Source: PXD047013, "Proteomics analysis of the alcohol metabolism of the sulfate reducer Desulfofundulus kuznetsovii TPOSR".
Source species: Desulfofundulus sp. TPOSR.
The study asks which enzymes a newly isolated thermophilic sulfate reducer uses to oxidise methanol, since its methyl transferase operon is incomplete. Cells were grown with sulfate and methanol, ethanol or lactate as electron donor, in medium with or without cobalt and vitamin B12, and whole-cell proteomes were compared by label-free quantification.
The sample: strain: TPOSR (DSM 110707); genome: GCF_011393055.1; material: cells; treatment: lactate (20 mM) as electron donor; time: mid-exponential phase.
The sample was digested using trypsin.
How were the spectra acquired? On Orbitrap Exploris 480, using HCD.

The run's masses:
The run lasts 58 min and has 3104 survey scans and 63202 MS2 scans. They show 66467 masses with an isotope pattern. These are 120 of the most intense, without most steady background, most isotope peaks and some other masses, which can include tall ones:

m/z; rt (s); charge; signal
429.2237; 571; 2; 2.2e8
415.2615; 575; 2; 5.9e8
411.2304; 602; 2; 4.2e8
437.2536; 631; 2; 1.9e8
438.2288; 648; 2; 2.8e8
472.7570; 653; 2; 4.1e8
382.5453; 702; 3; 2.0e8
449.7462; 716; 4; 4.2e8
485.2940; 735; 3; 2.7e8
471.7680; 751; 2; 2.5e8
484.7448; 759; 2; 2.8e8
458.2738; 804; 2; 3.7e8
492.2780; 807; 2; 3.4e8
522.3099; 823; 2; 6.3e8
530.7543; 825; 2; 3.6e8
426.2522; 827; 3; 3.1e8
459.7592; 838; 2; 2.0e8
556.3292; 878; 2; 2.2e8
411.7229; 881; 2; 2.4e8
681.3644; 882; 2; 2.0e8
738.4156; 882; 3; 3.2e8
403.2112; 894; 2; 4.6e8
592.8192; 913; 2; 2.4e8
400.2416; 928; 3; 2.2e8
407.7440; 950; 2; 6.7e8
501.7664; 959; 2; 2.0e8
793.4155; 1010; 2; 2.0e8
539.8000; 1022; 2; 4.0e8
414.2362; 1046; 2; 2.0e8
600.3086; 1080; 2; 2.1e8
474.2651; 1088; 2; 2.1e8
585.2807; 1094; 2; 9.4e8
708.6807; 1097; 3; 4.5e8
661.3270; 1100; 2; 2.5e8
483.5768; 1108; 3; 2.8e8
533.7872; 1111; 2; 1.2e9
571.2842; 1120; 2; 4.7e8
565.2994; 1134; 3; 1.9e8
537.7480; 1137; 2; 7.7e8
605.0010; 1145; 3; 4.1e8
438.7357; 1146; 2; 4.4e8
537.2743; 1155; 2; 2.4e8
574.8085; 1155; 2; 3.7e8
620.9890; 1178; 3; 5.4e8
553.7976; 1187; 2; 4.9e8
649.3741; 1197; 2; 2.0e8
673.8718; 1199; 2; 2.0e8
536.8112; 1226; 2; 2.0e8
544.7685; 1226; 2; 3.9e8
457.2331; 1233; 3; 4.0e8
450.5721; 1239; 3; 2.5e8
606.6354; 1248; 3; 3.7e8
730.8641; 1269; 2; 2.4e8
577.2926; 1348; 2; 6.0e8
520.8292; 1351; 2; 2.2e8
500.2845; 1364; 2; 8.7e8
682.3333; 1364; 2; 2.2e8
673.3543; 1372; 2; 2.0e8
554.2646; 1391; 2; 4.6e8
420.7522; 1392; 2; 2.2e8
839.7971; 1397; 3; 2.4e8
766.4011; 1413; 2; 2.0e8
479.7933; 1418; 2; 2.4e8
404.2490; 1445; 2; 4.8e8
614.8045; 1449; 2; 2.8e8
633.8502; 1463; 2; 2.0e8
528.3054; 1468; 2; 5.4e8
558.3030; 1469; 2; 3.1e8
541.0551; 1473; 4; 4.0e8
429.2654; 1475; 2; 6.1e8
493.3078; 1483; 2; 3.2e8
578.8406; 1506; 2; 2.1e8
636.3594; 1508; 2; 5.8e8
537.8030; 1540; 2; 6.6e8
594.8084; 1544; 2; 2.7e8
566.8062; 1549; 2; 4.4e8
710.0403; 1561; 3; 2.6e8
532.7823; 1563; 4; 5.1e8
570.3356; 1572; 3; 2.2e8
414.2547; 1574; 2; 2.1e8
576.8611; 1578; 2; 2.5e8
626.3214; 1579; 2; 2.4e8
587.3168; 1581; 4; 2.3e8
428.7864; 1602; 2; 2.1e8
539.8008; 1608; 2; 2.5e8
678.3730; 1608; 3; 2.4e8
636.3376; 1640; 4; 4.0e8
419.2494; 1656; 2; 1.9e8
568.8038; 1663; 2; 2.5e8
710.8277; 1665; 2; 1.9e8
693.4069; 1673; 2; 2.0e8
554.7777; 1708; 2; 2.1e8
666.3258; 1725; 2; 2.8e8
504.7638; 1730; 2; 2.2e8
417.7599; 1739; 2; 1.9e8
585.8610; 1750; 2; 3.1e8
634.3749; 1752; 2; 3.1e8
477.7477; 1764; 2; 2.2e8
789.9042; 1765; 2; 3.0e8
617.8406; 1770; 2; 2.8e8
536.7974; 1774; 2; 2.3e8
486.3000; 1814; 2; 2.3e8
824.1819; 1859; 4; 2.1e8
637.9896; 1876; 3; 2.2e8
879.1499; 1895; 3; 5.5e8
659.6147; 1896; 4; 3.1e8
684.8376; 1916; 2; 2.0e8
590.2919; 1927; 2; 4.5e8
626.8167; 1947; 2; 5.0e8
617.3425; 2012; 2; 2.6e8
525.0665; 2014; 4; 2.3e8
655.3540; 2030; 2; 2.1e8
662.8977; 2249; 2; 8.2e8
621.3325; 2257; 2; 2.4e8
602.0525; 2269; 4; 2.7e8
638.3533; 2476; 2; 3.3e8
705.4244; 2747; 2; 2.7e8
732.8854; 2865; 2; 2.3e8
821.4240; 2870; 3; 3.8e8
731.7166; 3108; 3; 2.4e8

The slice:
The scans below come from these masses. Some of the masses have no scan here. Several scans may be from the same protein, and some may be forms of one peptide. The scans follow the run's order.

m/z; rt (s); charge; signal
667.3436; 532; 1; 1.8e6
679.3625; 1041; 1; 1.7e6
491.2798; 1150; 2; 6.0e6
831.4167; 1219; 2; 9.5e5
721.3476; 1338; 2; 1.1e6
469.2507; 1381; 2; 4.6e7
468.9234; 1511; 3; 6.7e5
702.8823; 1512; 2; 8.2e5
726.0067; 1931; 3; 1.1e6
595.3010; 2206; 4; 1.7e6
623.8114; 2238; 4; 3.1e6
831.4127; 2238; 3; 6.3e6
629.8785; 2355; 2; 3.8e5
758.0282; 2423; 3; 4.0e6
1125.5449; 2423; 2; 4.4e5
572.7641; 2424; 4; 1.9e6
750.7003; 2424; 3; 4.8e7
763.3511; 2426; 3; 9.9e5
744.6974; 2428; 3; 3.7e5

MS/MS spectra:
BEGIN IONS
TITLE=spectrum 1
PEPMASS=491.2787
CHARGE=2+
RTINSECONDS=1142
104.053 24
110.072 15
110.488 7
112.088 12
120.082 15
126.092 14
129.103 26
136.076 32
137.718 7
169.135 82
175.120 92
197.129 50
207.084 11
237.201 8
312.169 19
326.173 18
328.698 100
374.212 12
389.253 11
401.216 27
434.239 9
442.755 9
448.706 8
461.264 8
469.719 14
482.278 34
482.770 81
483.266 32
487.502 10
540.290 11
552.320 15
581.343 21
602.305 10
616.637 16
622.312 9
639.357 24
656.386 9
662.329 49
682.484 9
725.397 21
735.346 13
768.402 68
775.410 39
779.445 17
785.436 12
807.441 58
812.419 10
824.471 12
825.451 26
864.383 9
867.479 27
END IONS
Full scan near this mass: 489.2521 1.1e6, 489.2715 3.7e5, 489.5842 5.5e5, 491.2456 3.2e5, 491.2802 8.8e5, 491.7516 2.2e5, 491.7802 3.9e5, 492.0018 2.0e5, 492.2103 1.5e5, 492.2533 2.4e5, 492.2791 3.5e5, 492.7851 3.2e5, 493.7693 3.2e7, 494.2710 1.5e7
Proposed sequence: PVEVRPER
ID confidence: 98%
Source protein: Small ribosomal subunit protein uS7 (rpsG, A0A1M6LYQ8, Desulfofundulus thermosubterraneus)
What each peak is: y1 175.120 | y3 401.216 | y5 656.386 | y5++ 328.698 | y6 785.436 | y7++ 442.755 | b2 197.129 | b3 326.173 | b5 581.343 | b7 807.441 | y4-NH3 540.290 | y5-NH3 639.357 | y6-NH3 768.402 | y7-NH3 867.479 | y7-NH3++ 434.239 | a2 169.135 | a7 779.445 | p-H2O++ 482.278 | p-NH3++ 482.770 | immonium R-NH3 112.088

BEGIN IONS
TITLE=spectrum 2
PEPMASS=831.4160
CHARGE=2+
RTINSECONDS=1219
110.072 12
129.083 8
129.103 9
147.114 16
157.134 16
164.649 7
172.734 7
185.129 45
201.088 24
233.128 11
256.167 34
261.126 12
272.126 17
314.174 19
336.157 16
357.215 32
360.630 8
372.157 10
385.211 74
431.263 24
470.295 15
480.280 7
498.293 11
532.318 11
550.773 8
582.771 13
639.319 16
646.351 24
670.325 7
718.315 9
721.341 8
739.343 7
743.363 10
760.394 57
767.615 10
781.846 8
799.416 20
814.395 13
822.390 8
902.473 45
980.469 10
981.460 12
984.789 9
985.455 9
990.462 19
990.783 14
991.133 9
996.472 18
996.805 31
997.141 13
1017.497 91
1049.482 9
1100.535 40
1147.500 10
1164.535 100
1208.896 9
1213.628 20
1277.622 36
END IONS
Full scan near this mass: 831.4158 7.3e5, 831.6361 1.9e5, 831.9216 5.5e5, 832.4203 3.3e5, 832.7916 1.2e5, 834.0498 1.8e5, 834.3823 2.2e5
Proposed sequence: LAAEIM[Oxidation]DAANNTGGAVK
ID confidence: 99%
Source protein: Small ribosomal subunit protein uS7 (rpsG, A0A1M6LYQ8, Desulfofundulus thermosubterraneus)
What each peak is: y1 147.114 | y5 431.263 | y6 532.318 | y7 646.351 | y8 760.394 | y10 902.473 | y11 1017.497 | y12 1164.535 | y12++ 582.771 | y13 1277.622 | y13++ 639.319 | b2 185.129 | b3 256.167 | b4 385.211 | b5 498.293 | y1-H2O 129.103 | y4-NH3 357.215 | y8-NH3 743.363 | y12-CH4SO 1100.535 | y12-NH3 1147.500 | y12-CH4SO++ 550.773 | y13-CH4SO 1213.628 | b5-H2O 480.280 | a2 157.134 | p-CH4SO++ 799.416 | int AE 201.088 | int IM[Oxidation] 261.126 | int AAE 272.126 | int AEI 314.174

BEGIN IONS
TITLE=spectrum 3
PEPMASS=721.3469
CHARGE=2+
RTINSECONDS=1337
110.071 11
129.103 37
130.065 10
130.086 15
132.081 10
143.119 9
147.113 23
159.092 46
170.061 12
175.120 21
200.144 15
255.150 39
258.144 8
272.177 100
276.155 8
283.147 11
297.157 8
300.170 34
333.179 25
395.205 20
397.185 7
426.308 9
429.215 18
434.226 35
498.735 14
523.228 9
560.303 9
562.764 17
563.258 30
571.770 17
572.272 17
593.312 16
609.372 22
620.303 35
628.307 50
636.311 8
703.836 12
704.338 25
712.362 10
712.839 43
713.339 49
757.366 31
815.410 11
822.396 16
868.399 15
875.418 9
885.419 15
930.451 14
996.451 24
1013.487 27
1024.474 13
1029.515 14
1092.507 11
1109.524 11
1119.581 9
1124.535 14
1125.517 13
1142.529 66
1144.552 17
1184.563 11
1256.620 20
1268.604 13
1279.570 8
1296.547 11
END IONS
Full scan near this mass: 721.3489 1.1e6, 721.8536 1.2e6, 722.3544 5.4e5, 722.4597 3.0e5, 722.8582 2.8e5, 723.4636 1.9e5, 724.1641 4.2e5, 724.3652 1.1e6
Proposed sequence: WLEQQHWTGEK
ID confidence: 99%
Source protein: a variant or close relative of Soluble lytic murein transglycosylase (SAMN02745219_01423, A0A1M6FAM6, Desulfofundulus thermosubterraneus)
What each peak is: y1 147.113 | y2 276.155 | y3 333.179 | y4 434.226 | y5 620.303 | y6 757.366 | y7 885.419 | y8 1013.487 | y9 1142.529 | y9++ 571.770 | y10++ 628.307 | b2 300.170 | b3 429.215 | b6 822.396 | b8 1109.524 | y1-H2O 129.103 | y1-NH3 130.086 | y2-H2O 258.144 | y7-NH3 868.399 | y8-NH3 996.451 | y8-NH3++ 498.735 | y9-NH3 1125.517 | y9-H2O++ 562.764 | y9-NH3++ 563.258 | b8-NH3 1092.507 | a2 272.177 | p-NH3++ 712.839 | int EQQH 523.228 | immonium H 110.071 | immonium W 159.092 | y9++ isotope 572.272 | p-NH3++ isotope 713.339

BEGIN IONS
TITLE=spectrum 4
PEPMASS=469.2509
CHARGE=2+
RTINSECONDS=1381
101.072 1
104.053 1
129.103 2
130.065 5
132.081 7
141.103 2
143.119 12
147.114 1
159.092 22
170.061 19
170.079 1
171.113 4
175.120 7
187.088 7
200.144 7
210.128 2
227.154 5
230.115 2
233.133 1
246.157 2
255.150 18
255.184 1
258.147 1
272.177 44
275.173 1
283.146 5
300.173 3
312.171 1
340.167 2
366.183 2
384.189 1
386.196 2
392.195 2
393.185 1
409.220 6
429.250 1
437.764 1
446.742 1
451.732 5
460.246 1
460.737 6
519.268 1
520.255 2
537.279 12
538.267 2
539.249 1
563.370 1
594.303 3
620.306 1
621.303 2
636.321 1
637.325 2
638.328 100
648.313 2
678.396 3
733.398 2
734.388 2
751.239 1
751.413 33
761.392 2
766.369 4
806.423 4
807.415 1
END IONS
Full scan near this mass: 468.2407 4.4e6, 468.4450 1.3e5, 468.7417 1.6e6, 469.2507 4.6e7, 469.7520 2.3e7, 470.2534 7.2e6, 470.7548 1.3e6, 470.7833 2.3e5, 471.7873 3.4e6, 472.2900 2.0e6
Proposed sequence: WITQYAR
ID confidence: 99%
Source protein: Small ribosomal subunit protein uS7 (rpsG, A0A1M6LYQ8, Desulfofundulus thermosubterraneus)
What each peak is: y1 175.120 | y2 246.157 | y3 409.220 | y4 537.279 | y5 638.328 | y6 751.413 | b2 300.173 | y3-NH3 392.195 | y4-H2O 519.268 | y4-NH3 520.255 | y5-NH3 621.303 | y6-H2O 733.398 | y6-NH3 734.388 | a2 272.177 | p-H2O++ 460.246 | p-NH3++ 460.737 | int TQ 230.115 | immonium Q 101.072 | immonium W 159.092

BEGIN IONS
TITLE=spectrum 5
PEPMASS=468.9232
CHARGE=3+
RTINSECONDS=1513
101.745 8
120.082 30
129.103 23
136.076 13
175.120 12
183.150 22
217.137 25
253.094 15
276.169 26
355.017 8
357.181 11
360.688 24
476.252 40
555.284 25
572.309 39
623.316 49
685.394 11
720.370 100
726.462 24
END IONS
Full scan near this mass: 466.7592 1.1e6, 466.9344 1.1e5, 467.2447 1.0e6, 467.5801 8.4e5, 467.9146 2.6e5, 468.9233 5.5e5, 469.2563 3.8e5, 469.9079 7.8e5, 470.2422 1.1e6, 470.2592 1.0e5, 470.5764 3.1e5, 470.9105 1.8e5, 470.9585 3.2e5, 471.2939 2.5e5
Proposed sequence: SKLDQIPFAETR
ID confidence: 99%
Source protein: Soluble lytic murein transglycosylase (SAMN02745219_01423, A0A1M6FAM6, Desulfofundulus thermosubterraneus)
What each peak is: y1 175.120 | y2 276.169 | y4 476.252 | y5 623.316 | y6 720.370 | y6++ 360.688 | b5 572.309 | b6 685.394 | b5-NH3 555.284 | int LDQ 357.181 | immonium F 120.082

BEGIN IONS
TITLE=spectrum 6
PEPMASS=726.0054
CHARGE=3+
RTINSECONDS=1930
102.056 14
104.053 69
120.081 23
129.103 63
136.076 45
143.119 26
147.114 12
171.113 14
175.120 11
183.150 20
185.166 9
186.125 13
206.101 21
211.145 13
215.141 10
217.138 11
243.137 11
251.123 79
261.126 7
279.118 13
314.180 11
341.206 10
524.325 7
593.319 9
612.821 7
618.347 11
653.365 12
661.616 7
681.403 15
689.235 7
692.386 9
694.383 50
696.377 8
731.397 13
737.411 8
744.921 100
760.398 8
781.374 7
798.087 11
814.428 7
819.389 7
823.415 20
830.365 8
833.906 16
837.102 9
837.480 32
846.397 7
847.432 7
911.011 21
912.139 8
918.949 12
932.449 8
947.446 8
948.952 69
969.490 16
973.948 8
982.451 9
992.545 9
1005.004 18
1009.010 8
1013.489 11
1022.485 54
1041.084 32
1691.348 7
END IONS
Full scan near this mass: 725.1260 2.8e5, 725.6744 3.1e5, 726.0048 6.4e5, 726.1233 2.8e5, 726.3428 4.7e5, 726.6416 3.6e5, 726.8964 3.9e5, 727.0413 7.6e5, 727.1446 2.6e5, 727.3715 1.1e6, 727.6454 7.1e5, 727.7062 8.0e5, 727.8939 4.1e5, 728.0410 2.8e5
Proposed sequence: unidentified

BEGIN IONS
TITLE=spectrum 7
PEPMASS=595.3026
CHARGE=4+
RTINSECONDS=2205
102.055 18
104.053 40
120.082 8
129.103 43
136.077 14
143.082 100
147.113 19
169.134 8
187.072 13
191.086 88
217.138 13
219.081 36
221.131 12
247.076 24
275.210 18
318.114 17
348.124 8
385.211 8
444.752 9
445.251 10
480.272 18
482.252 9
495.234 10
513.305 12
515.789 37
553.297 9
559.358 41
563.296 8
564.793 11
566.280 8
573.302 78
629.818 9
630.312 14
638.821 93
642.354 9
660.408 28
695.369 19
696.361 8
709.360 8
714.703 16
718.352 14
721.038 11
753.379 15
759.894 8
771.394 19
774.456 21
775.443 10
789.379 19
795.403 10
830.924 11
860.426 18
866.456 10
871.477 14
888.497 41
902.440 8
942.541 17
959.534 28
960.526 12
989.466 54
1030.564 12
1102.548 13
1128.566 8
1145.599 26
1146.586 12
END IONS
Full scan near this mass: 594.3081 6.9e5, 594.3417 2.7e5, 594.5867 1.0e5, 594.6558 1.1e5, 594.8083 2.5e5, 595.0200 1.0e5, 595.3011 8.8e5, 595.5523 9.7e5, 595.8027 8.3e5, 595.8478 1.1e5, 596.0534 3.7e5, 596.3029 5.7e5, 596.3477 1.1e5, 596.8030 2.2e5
Proposed sequence: SMEEKLAAEIMDAANNTGGAVKK
ID confidence: 99%
Source protein: Small ribosomal subunit protein uS7 (rpsG, A0A1M6LYQ8, Desulfofundulus thermosubterraneus)
What each peak is: y1 147.113 | y2 275.210 | y6 559.358 | y7 660.408 | y8 774.456 | y9 888.497 | y9++ 444.752 | y10 959.534 | y10++ 480.272 | y11 1030.564 | y11++ 515.789 | y12 1145.599 | y12++ 573.302 | y13++ 638.821 | y14++ 695.369 | y15++ 759.894 | y16++ 795.403 | y17++ 830.924 | b2 219.081 | b3 348.124 | b6 718.352 | b7 789.379 | b8 860.426 | b9 989.466 | b9++ 495.234 | b10 1102.548 | y1-H2O 129.103 | y9-NH3 871.477 | y12-NH3 1128.566 | y12-NH3++ 564.793 | y13-H2O++ 629.818 | y13-NH3++ 630.312 | a2 191.086 | int AA 143.082 | int DA 187.072 | int MD 247.076 | int MDA 318.114 | int LAAE 385.211 | immonium E 102.055 | immonium M 104.053 | y9++ isotope 445.251

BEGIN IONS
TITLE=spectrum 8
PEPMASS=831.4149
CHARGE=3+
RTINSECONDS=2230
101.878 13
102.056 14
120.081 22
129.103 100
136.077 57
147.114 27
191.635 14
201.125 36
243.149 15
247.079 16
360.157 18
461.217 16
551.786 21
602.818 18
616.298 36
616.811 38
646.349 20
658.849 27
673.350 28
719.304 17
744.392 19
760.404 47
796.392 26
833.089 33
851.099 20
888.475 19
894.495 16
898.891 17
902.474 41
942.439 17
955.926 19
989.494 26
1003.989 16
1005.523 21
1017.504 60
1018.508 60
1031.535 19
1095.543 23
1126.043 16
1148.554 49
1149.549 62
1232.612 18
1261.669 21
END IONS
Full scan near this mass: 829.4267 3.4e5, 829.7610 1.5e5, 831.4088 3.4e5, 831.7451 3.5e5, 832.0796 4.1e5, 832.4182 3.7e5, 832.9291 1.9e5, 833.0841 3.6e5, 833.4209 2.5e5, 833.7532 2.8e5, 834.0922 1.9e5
Against scan 2, this peptide measures about 830.41 Da heavier. The peaks in common include that scan's y1, y7, y8, y10 and y11.
Proposed sequence: GGKSMEEKLAAEIMDAANNTGGAVK
ID confidence: 99%
Source protein: Small ribosomal subunit protein uS7 (rpsG, A0A1M6LYQ8, Desulfofundulus thermosubterraneus)
What each peak is: y1 147.114 | y7 646.349 | y8 760.404 | y10 902.474 | y11 1017.504 | y12 1148.554 | b3 243.149 | b5 461.217 | b7 719.304 | b7++ 360.157 | b10 1031.535 | b11++ 551.786 | b12++ 616.298 | y1-H2O 129.103 | immonium E 102.056 | y11 isotope 1018.508 | y12 isotope 1149.549

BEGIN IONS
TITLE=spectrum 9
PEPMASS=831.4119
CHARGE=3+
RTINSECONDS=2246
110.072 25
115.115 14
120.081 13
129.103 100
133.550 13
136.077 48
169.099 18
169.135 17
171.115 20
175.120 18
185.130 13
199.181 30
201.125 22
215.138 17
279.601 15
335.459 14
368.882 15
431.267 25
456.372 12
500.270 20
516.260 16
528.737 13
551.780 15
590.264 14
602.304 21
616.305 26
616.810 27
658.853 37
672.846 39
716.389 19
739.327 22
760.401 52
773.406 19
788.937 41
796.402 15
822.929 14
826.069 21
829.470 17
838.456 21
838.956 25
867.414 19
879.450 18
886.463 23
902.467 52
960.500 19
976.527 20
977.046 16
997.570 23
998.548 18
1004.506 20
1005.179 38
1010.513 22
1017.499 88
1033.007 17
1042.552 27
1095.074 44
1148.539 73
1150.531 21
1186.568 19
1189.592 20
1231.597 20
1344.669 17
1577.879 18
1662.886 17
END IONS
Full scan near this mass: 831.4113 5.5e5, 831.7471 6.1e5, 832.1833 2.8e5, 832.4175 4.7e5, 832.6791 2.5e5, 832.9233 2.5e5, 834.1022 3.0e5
Same precursor as scan 8 and at about the same time. Shared peaks include that scan's b11++, b12++, y8, y10, y11 and y12.
Proposed sequence: GGKSMEEKLAAEIMDAANNTGGAVK
ID confidence: 90%
Source protein: Small ribosomal subunit protein uS7 (rpsG, A0A1M6LYQ8, Desulfofundulus thermosubterraneus)
What each peak is: y5 431.267 | y8 760.401 | y10 902.467 | y11 1017.499 | y12 1148.539 | y23++ 1189.592 | b6 590.264 | b9 960.500 | b10++ 516.260 | b11++ 551.780 | b12 1231.597 | b12++ 616.305 | b13 1344.669 | b13++ 672.846 | y1-H2O 129.103 | int EEKL 500.270 | b12++ isotope 616.810

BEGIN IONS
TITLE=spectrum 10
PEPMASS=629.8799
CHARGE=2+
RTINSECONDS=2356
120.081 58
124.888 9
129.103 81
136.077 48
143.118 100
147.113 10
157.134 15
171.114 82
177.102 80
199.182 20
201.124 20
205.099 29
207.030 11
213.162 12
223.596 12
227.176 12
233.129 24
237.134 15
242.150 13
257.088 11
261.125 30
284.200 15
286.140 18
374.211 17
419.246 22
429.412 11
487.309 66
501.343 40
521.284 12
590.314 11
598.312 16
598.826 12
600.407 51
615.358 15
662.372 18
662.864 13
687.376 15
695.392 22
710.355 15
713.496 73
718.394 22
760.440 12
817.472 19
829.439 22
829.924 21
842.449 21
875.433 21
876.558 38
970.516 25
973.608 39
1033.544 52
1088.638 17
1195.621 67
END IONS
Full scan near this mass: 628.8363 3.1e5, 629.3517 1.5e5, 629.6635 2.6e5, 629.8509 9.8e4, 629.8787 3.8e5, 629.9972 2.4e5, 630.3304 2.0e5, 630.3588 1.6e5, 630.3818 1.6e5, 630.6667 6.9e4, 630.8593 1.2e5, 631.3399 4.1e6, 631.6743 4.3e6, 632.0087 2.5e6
Proposed sequence: GLDPYLVAAVIK
ID confidence: 99%
Source protein: Soluble lytic murein transglycosylase (SAMN02745219_01423, A0A1M6FAM6, Desulfofundulus thermosubterraneus)
What each peak is: y1 147.113 | y5 501.343 | y6 600.407 | y7 713.496 | y8 876.558 | y9 973.608 | y9++ 487.309 | y10 1088.638 | b2 171.114 | b3 286.140 | b8 829.439 | y1-H2O 129.103 | a2 143.118 | int VAA 242.150 | int LVA 284.200 | int PYL 374.211 | immonium Y 136.077

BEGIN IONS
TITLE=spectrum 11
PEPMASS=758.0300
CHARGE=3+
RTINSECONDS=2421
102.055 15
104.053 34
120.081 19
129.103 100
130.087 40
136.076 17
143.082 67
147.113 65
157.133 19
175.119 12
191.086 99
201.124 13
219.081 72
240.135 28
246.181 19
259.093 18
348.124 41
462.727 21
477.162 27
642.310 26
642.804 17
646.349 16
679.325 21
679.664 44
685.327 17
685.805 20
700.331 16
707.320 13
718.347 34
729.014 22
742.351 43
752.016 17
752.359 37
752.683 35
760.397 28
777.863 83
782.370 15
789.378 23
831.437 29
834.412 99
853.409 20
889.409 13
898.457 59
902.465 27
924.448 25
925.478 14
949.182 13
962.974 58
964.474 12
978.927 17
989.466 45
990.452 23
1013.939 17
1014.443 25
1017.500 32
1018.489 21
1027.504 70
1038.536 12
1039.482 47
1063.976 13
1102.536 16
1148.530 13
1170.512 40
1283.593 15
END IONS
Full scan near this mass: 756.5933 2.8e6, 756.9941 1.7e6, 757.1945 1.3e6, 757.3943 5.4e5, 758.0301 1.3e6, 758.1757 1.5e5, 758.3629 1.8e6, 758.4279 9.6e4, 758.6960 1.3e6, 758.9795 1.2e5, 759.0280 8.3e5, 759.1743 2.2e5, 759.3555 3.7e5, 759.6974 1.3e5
Relative to scan 7, this peptide measures about 106.11 Da lighter. Recurring here: scan 7's b2, b3, b6, b7, b9, b10 and y1. Moved by the same mass, divided by the ion's charge: that scan's y12 to 1039.482 (y11 here), y14++ to 642.310 (y13++ here), y16++ to 742.351 (y15++ here), y17++ to 777.863 (y16++ here).
Proposed sequence: SMEEKLAAEIMDAANNTGGAVK, carrying a sodium ion in place of a proton (+21.982 Da) at an undetermined site
ID confidence: 90%
Source protein: Small ribosomal subunit protein uS7 (rpsG, A0A1M6LYQ8, Desulfofundulus thermosubterraneus)
What each peak is: y1 147.113 | y2 246.181 | y7 646.349 | y8 760.397 | y9 831.437 | y10 902.465 | y11 1039.482 | y12 1170.512 | y13 1283.593 | y13++ 642.310 | y15++ 742.351 | y16++ 777.863 | y17++ 834.412 | y18++ 898.457 | y19++ 962.974 | y20++ 1027.504 | y21+++ 729.014 | b2 219.081 | b3 348.124 | b4 477.162 | b6 718.347 | b7 789.378 | b9 989.466 | b10 1102.536 | b12++ 685.805 | b20++ 1013.939 | y1-H2O 129.103 | y1-NH3 130.087 | y20-H2O++ 1018.489 | b6-H2O 700.331 | a2 191.086 | p-H2O+++ 752.016 | p-NH3+++ 752.359 | int AA 143.082 | int EE 259.093 | immonium E 102.055 | immonium M 104.053 | b20++ isotope 1014.443

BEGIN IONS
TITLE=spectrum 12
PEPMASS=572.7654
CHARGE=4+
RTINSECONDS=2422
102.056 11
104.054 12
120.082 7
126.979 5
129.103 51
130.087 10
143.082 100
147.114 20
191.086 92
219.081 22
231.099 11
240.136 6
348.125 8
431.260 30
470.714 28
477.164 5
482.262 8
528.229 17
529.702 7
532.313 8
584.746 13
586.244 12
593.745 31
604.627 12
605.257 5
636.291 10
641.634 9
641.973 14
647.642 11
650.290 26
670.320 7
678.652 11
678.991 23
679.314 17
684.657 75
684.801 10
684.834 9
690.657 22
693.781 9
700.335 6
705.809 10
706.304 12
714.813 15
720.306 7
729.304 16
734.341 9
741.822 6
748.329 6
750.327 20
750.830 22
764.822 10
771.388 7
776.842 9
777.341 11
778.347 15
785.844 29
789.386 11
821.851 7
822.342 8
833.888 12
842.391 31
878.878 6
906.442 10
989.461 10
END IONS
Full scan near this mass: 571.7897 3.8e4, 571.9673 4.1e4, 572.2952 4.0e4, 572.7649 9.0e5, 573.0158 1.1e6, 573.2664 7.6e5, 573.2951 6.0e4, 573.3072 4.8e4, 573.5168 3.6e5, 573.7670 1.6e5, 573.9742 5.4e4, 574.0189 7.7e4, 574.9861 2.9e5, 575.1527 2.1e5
Against scan 11, this peptide measures about 15.96 Da heavier. Shared peaks include that scan's b2, b3, b4, b7, b9 and y1. Moved by the same mass, divided by the ion's charge: scan 11's b12++ to 693.781, y13++ to 650.290, y15++ to 750.327, y16++ to 785.844, y17++ to 842.391.
Proposed sequence: SMEEKLAAEIMDAANNTGGAVK + a potassium ion in place of a proton (+37.956 Da) (site open)
ID confidence: 90%
Source protein: Small ribosomal subunit protein uS7 (rpsG, A0A1M6LYQ8, Desulfofundulus thermosubterraneus)
What each peak is: y1 147.114 | y5 431.260 | y6 532.313 | y11++ 528.229 | y12++ 593.745 | y13++ 650.290 | y14++ 714.813 | y15++ 750.327 | y16++ 785.844 | y17++ 842.391 | y18++ 906.442 | y18+++ 604.627 | y19+++ 647.642 | y20+++ 690.657 | y21+++ 734.341 | b2 219.081 | b3 348.125 | b4 477.164 | b5 605.257 | b7 789.386 | b9 989.461 | b12++ 693.781 | b13++ 729.304 | b14++ 764.822 | b15++ 821.851 | b16++ 878.878 | y1-H2O 129.103 | y1-NH3 130.087 | y12-H2O++ 584.746 | y14-H2O++ 705.809 | y14-NH3++ 706.304 | y15-NH3++ 741.822 | y16-H2O++ 776.842 | y16-NH3++ 777.341 | y17-NH3++ 833.888 | b6-H2O 700.335 | b13-H2O++ 720.306 | a2 191.086 | int AA 143.082 | immonium E 102.056 | immonium M 104.054 | y15++ isotope 750.830

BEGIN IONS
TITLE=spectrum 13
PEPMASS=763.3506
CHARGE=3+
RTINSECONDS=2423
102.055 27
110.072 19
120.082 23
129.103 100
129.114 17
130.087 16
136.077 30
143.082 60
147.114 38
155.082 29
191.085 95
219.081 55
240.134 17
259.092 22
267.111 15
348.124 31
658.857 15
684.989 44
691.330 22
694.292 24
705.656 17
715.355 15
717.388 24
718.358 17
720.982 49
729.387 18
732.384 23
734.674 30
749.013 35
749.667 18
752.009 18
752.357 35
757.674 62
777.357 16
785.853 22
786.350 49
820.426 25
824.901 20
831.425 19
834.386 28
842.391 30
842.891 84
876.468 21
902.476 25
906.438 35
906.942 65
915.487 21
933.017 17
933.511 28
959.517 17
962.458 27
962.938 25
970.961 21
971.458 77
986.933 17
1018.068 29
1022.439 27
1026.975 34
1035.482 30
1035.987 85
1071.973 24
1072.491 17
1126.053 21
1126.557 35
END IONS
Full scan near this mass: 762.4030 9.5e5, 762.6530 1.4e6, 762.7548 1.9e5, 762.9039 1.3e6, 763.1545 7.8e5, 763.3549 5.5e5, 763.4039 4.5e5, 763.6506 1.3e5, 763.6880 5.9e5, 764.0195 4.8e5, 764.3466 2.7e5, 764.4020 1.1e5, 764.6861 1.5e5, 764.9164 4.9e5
Proposed sequence: SMEEKLAAEIMDAANNTGGAVK + a calcium ion in place of two protons (+37.947 Da) (site open)
ID confidence: 40%
Other candidates: something else - 60%
Source protein: Small ribosomal subunit protein uS7 (rpsG, A0A1M6LYQ8, Desulfofundulus thermosubterraneus), if the peptide is right
What each peak is: y1 147.114 | y9 831.425 | y10 902.476 | y16++ 785.853 | y17++ 842.391 | y18++ 906.438 | y19++ 970.961 | y20++ 1035.482 | b2 219.081 | b3 348.124 | y1-H2O 129.103 | y1-NH3 130.087 | y19-NH3++ 962.458 | y20-NH3++ 1026.975 | a2 191.085 | p-NH3+++ 757.674 | immonium E 102.055 | y18++ isotope 906.942

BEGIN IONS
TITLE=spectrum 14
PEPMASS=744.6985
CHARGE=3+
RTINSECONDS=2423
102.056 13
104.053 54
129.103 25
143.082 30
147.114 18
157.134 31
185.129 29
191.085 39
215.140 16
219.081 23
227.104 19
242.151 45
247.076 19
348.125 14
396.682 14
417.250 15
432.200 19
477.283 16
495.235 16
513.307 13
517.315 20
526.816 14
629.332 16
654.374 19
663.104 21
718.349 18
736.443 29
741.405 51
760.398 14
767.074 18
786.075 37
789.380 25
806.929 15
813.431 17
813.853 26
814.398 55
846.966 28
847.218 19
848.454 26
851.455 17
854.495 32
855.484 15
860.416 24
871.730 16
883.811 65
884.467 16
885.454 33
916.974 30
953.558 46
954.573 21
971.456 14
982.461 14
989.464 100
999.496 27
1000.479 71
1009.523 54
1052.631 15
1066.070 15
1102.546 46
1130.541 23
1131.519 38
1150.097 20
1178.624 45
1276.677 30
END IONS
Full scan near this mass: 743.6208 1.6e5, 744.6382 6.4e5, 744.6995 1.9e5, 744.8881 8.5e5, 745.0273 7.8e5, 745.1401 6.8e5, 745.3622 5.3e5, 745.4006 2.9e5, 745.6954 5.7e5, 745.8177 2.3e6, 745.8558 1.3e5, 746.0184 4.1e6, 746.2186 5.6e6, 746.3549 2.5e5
Proposed sequence: SMEEKLAAEIMDAANNT[Dehydrated]GGAVK
ID confidence: 25%
Other candidates: SMEEKLAAEIMD[Dehydrated]AANNTGGAVK - 10%; something else - 65%
Positional isomers that this scan does not fully resolve.
Source protein: Small ribosomal subunit protein uS7 (rpsG, A0A1M6LYQ8, Desulfofundulus thermosubterraneus), if the peptide is right
What each peak is under the best match: y1 147.114 | y9 813.431 | y10 884.467 | y11 999.496 | y12 1130.541 | y17++ 814.398 | b2 219.081 | b3 348.125 | b6 718.349 | b7 789.380 | b8 860.416 | b9 989.464 | b9++ 495.235 | b10 1102.546 | y1-H2O 129.103 | y11-NH3 982.461 | b9-H2O 971.456 | a2 191.085 | immonium E 102.056 | immonium M 104.053

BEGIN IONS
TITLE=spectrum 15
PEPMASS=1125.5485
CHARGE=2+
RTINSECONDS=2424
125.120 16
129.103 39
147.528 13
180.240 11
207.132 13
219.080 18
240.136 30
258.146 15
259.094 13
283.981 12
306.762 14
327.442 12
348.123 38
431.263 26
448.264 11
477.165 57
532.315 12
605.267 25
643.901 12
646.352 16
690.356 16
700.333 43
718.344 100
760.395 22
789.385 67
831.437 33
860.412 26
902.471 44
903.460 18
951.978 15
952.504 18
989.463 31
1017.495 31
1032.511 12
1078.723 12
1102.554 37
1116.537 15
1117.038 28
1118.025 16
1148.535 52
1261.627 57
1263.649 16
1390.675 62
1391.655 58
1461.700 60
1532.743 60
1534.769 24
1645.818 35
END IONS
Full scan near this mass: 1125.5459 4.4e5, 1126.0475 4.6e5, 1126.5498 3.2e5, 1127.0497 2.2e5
Compared with scan 11, this peptide measures about 21.99 Da lighter. Recurring here: that scan's b6, b7, b9, b10, y7, y8, y9 and y10. Shifted by that mass, divided by the ion's charge: scan 11's y11 to 1017.495, y12 to 1148.535, y13 to 1261.627, y19++ to 951.978.
Proposed sequence: SMEEKLAAEIMDAANNTGGAVK
ID confidence: 99%
Source protein: Small ribosomal subunit protein uS7 (rpsG, A0A1M6LYQ8, Desulfofundulus thermosubterraneus)
What each peak is: y5 431.263 | y6 532.315 | y7 646.352 | y8 760.395 | y9 831.437 | y10 902.471 | y11 1017.495 | y12 1148.535 | y13 1261.627 | y14 1390.675 | y15 1461.700 | y16 1532.743 | y17 1645.818 | y19++ 951.978 | b2 219.080 | b3 348.123 | b4 477.165 | b5 605.267 | b6 718.344 | b7 789.385 | b8 860.412 | b9 989.463 | b10 1102.554 | y1-H2O 129.103 | b6-H2O 700.333 | p-H2O++ 1116.537 | p-NH3++ 1117.038 | int EK-H2O 240.136 | int EK 258.146 | int EE 259.094

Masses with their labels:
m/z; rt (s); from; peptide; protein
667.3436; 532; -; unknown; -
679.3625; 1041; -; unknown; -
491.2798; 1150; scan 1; PVEVRPER; rpsG
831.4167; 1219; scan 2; LAAEIM[Oxidation]DAANNTGGAVK; rpsG
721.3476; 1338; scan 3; WLEQQHWTGEK; a variant or close relative of Soluble lytic murein transglycosylase (A0A1M6FAM6)
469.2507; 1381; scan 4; WITQYAR; rpsG
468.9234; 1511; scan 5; SKLDQIPFAETR; Soluble lytic murein transglycosylase (A0A1M6FAM6)
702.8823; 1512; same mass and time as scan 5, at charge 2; SKLDQIPFAETR; Soluble lytic murein transglycosylase (A0A1M6FAM6)
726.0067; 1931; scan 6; unknown; -
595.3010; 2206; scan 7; SMEEKLAAEIMDAANNTGGAVKK; rpsG
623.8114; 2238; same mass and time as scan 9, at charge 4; GGKSMEEKLAAEIMDAANNTGGAVK; rpsG
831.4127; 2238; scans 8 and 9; GGKSMEEKLAAEIMDAANNTGGAVK; rpsG
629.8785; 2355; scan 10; GLDPYLVAAVIK; Soluble lytic murein transglycosylase (A0A1M6FAM6)
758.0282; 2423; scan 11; SMEEKLAAEIMDAANNTGGAVK with a sodium ion in place of a proton (+21.982 Da) (unlocalised); rpsG
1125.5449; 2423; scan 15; SMEEKLAAEIMDAANNTGGAVK; rpsG
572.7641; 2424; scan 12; SMEEKLAAEIMDAANNTGGAVK with a potassium ion in place of a proton (+37.956 Da); the site is not settled; rpsG
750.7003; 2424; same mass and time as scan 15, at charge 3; SMEEKLAAEIMDAANNTGGAVK; rpsG
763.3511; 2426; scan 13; SMEEKLAAEIMDAANNTGGAVK + a calcium ion in place of two protons (+37.947 Da) (site open) (only a guess); rpsG, if the peptide is right
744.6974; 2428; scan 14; SMEEKLAAEIMDAANNT[Dehydrated]GGAVK (only a guess); rpsG, if the peptide is right

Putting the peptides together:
- Scans 1, 2, 4, 7, 8, 9, 11, 12 and 15: 6 peptides of Small ribosomal subunit protein uS7 (rpsG, A0A1M6LYQ8, Desulfofundulus thermosubterraneus). These scans cover residues 88-95, 103-109 and 112-137 of its 156 residues. Scans 13 and 14 may belong here too.
- Scans 3, 5 and 10: 3 peptides of Soluble lytic murein transglycosylase (SAMN02745219_01423, A0A1M6FAM6, Desulfofundulus thermosubterraneus) or of its close relatives.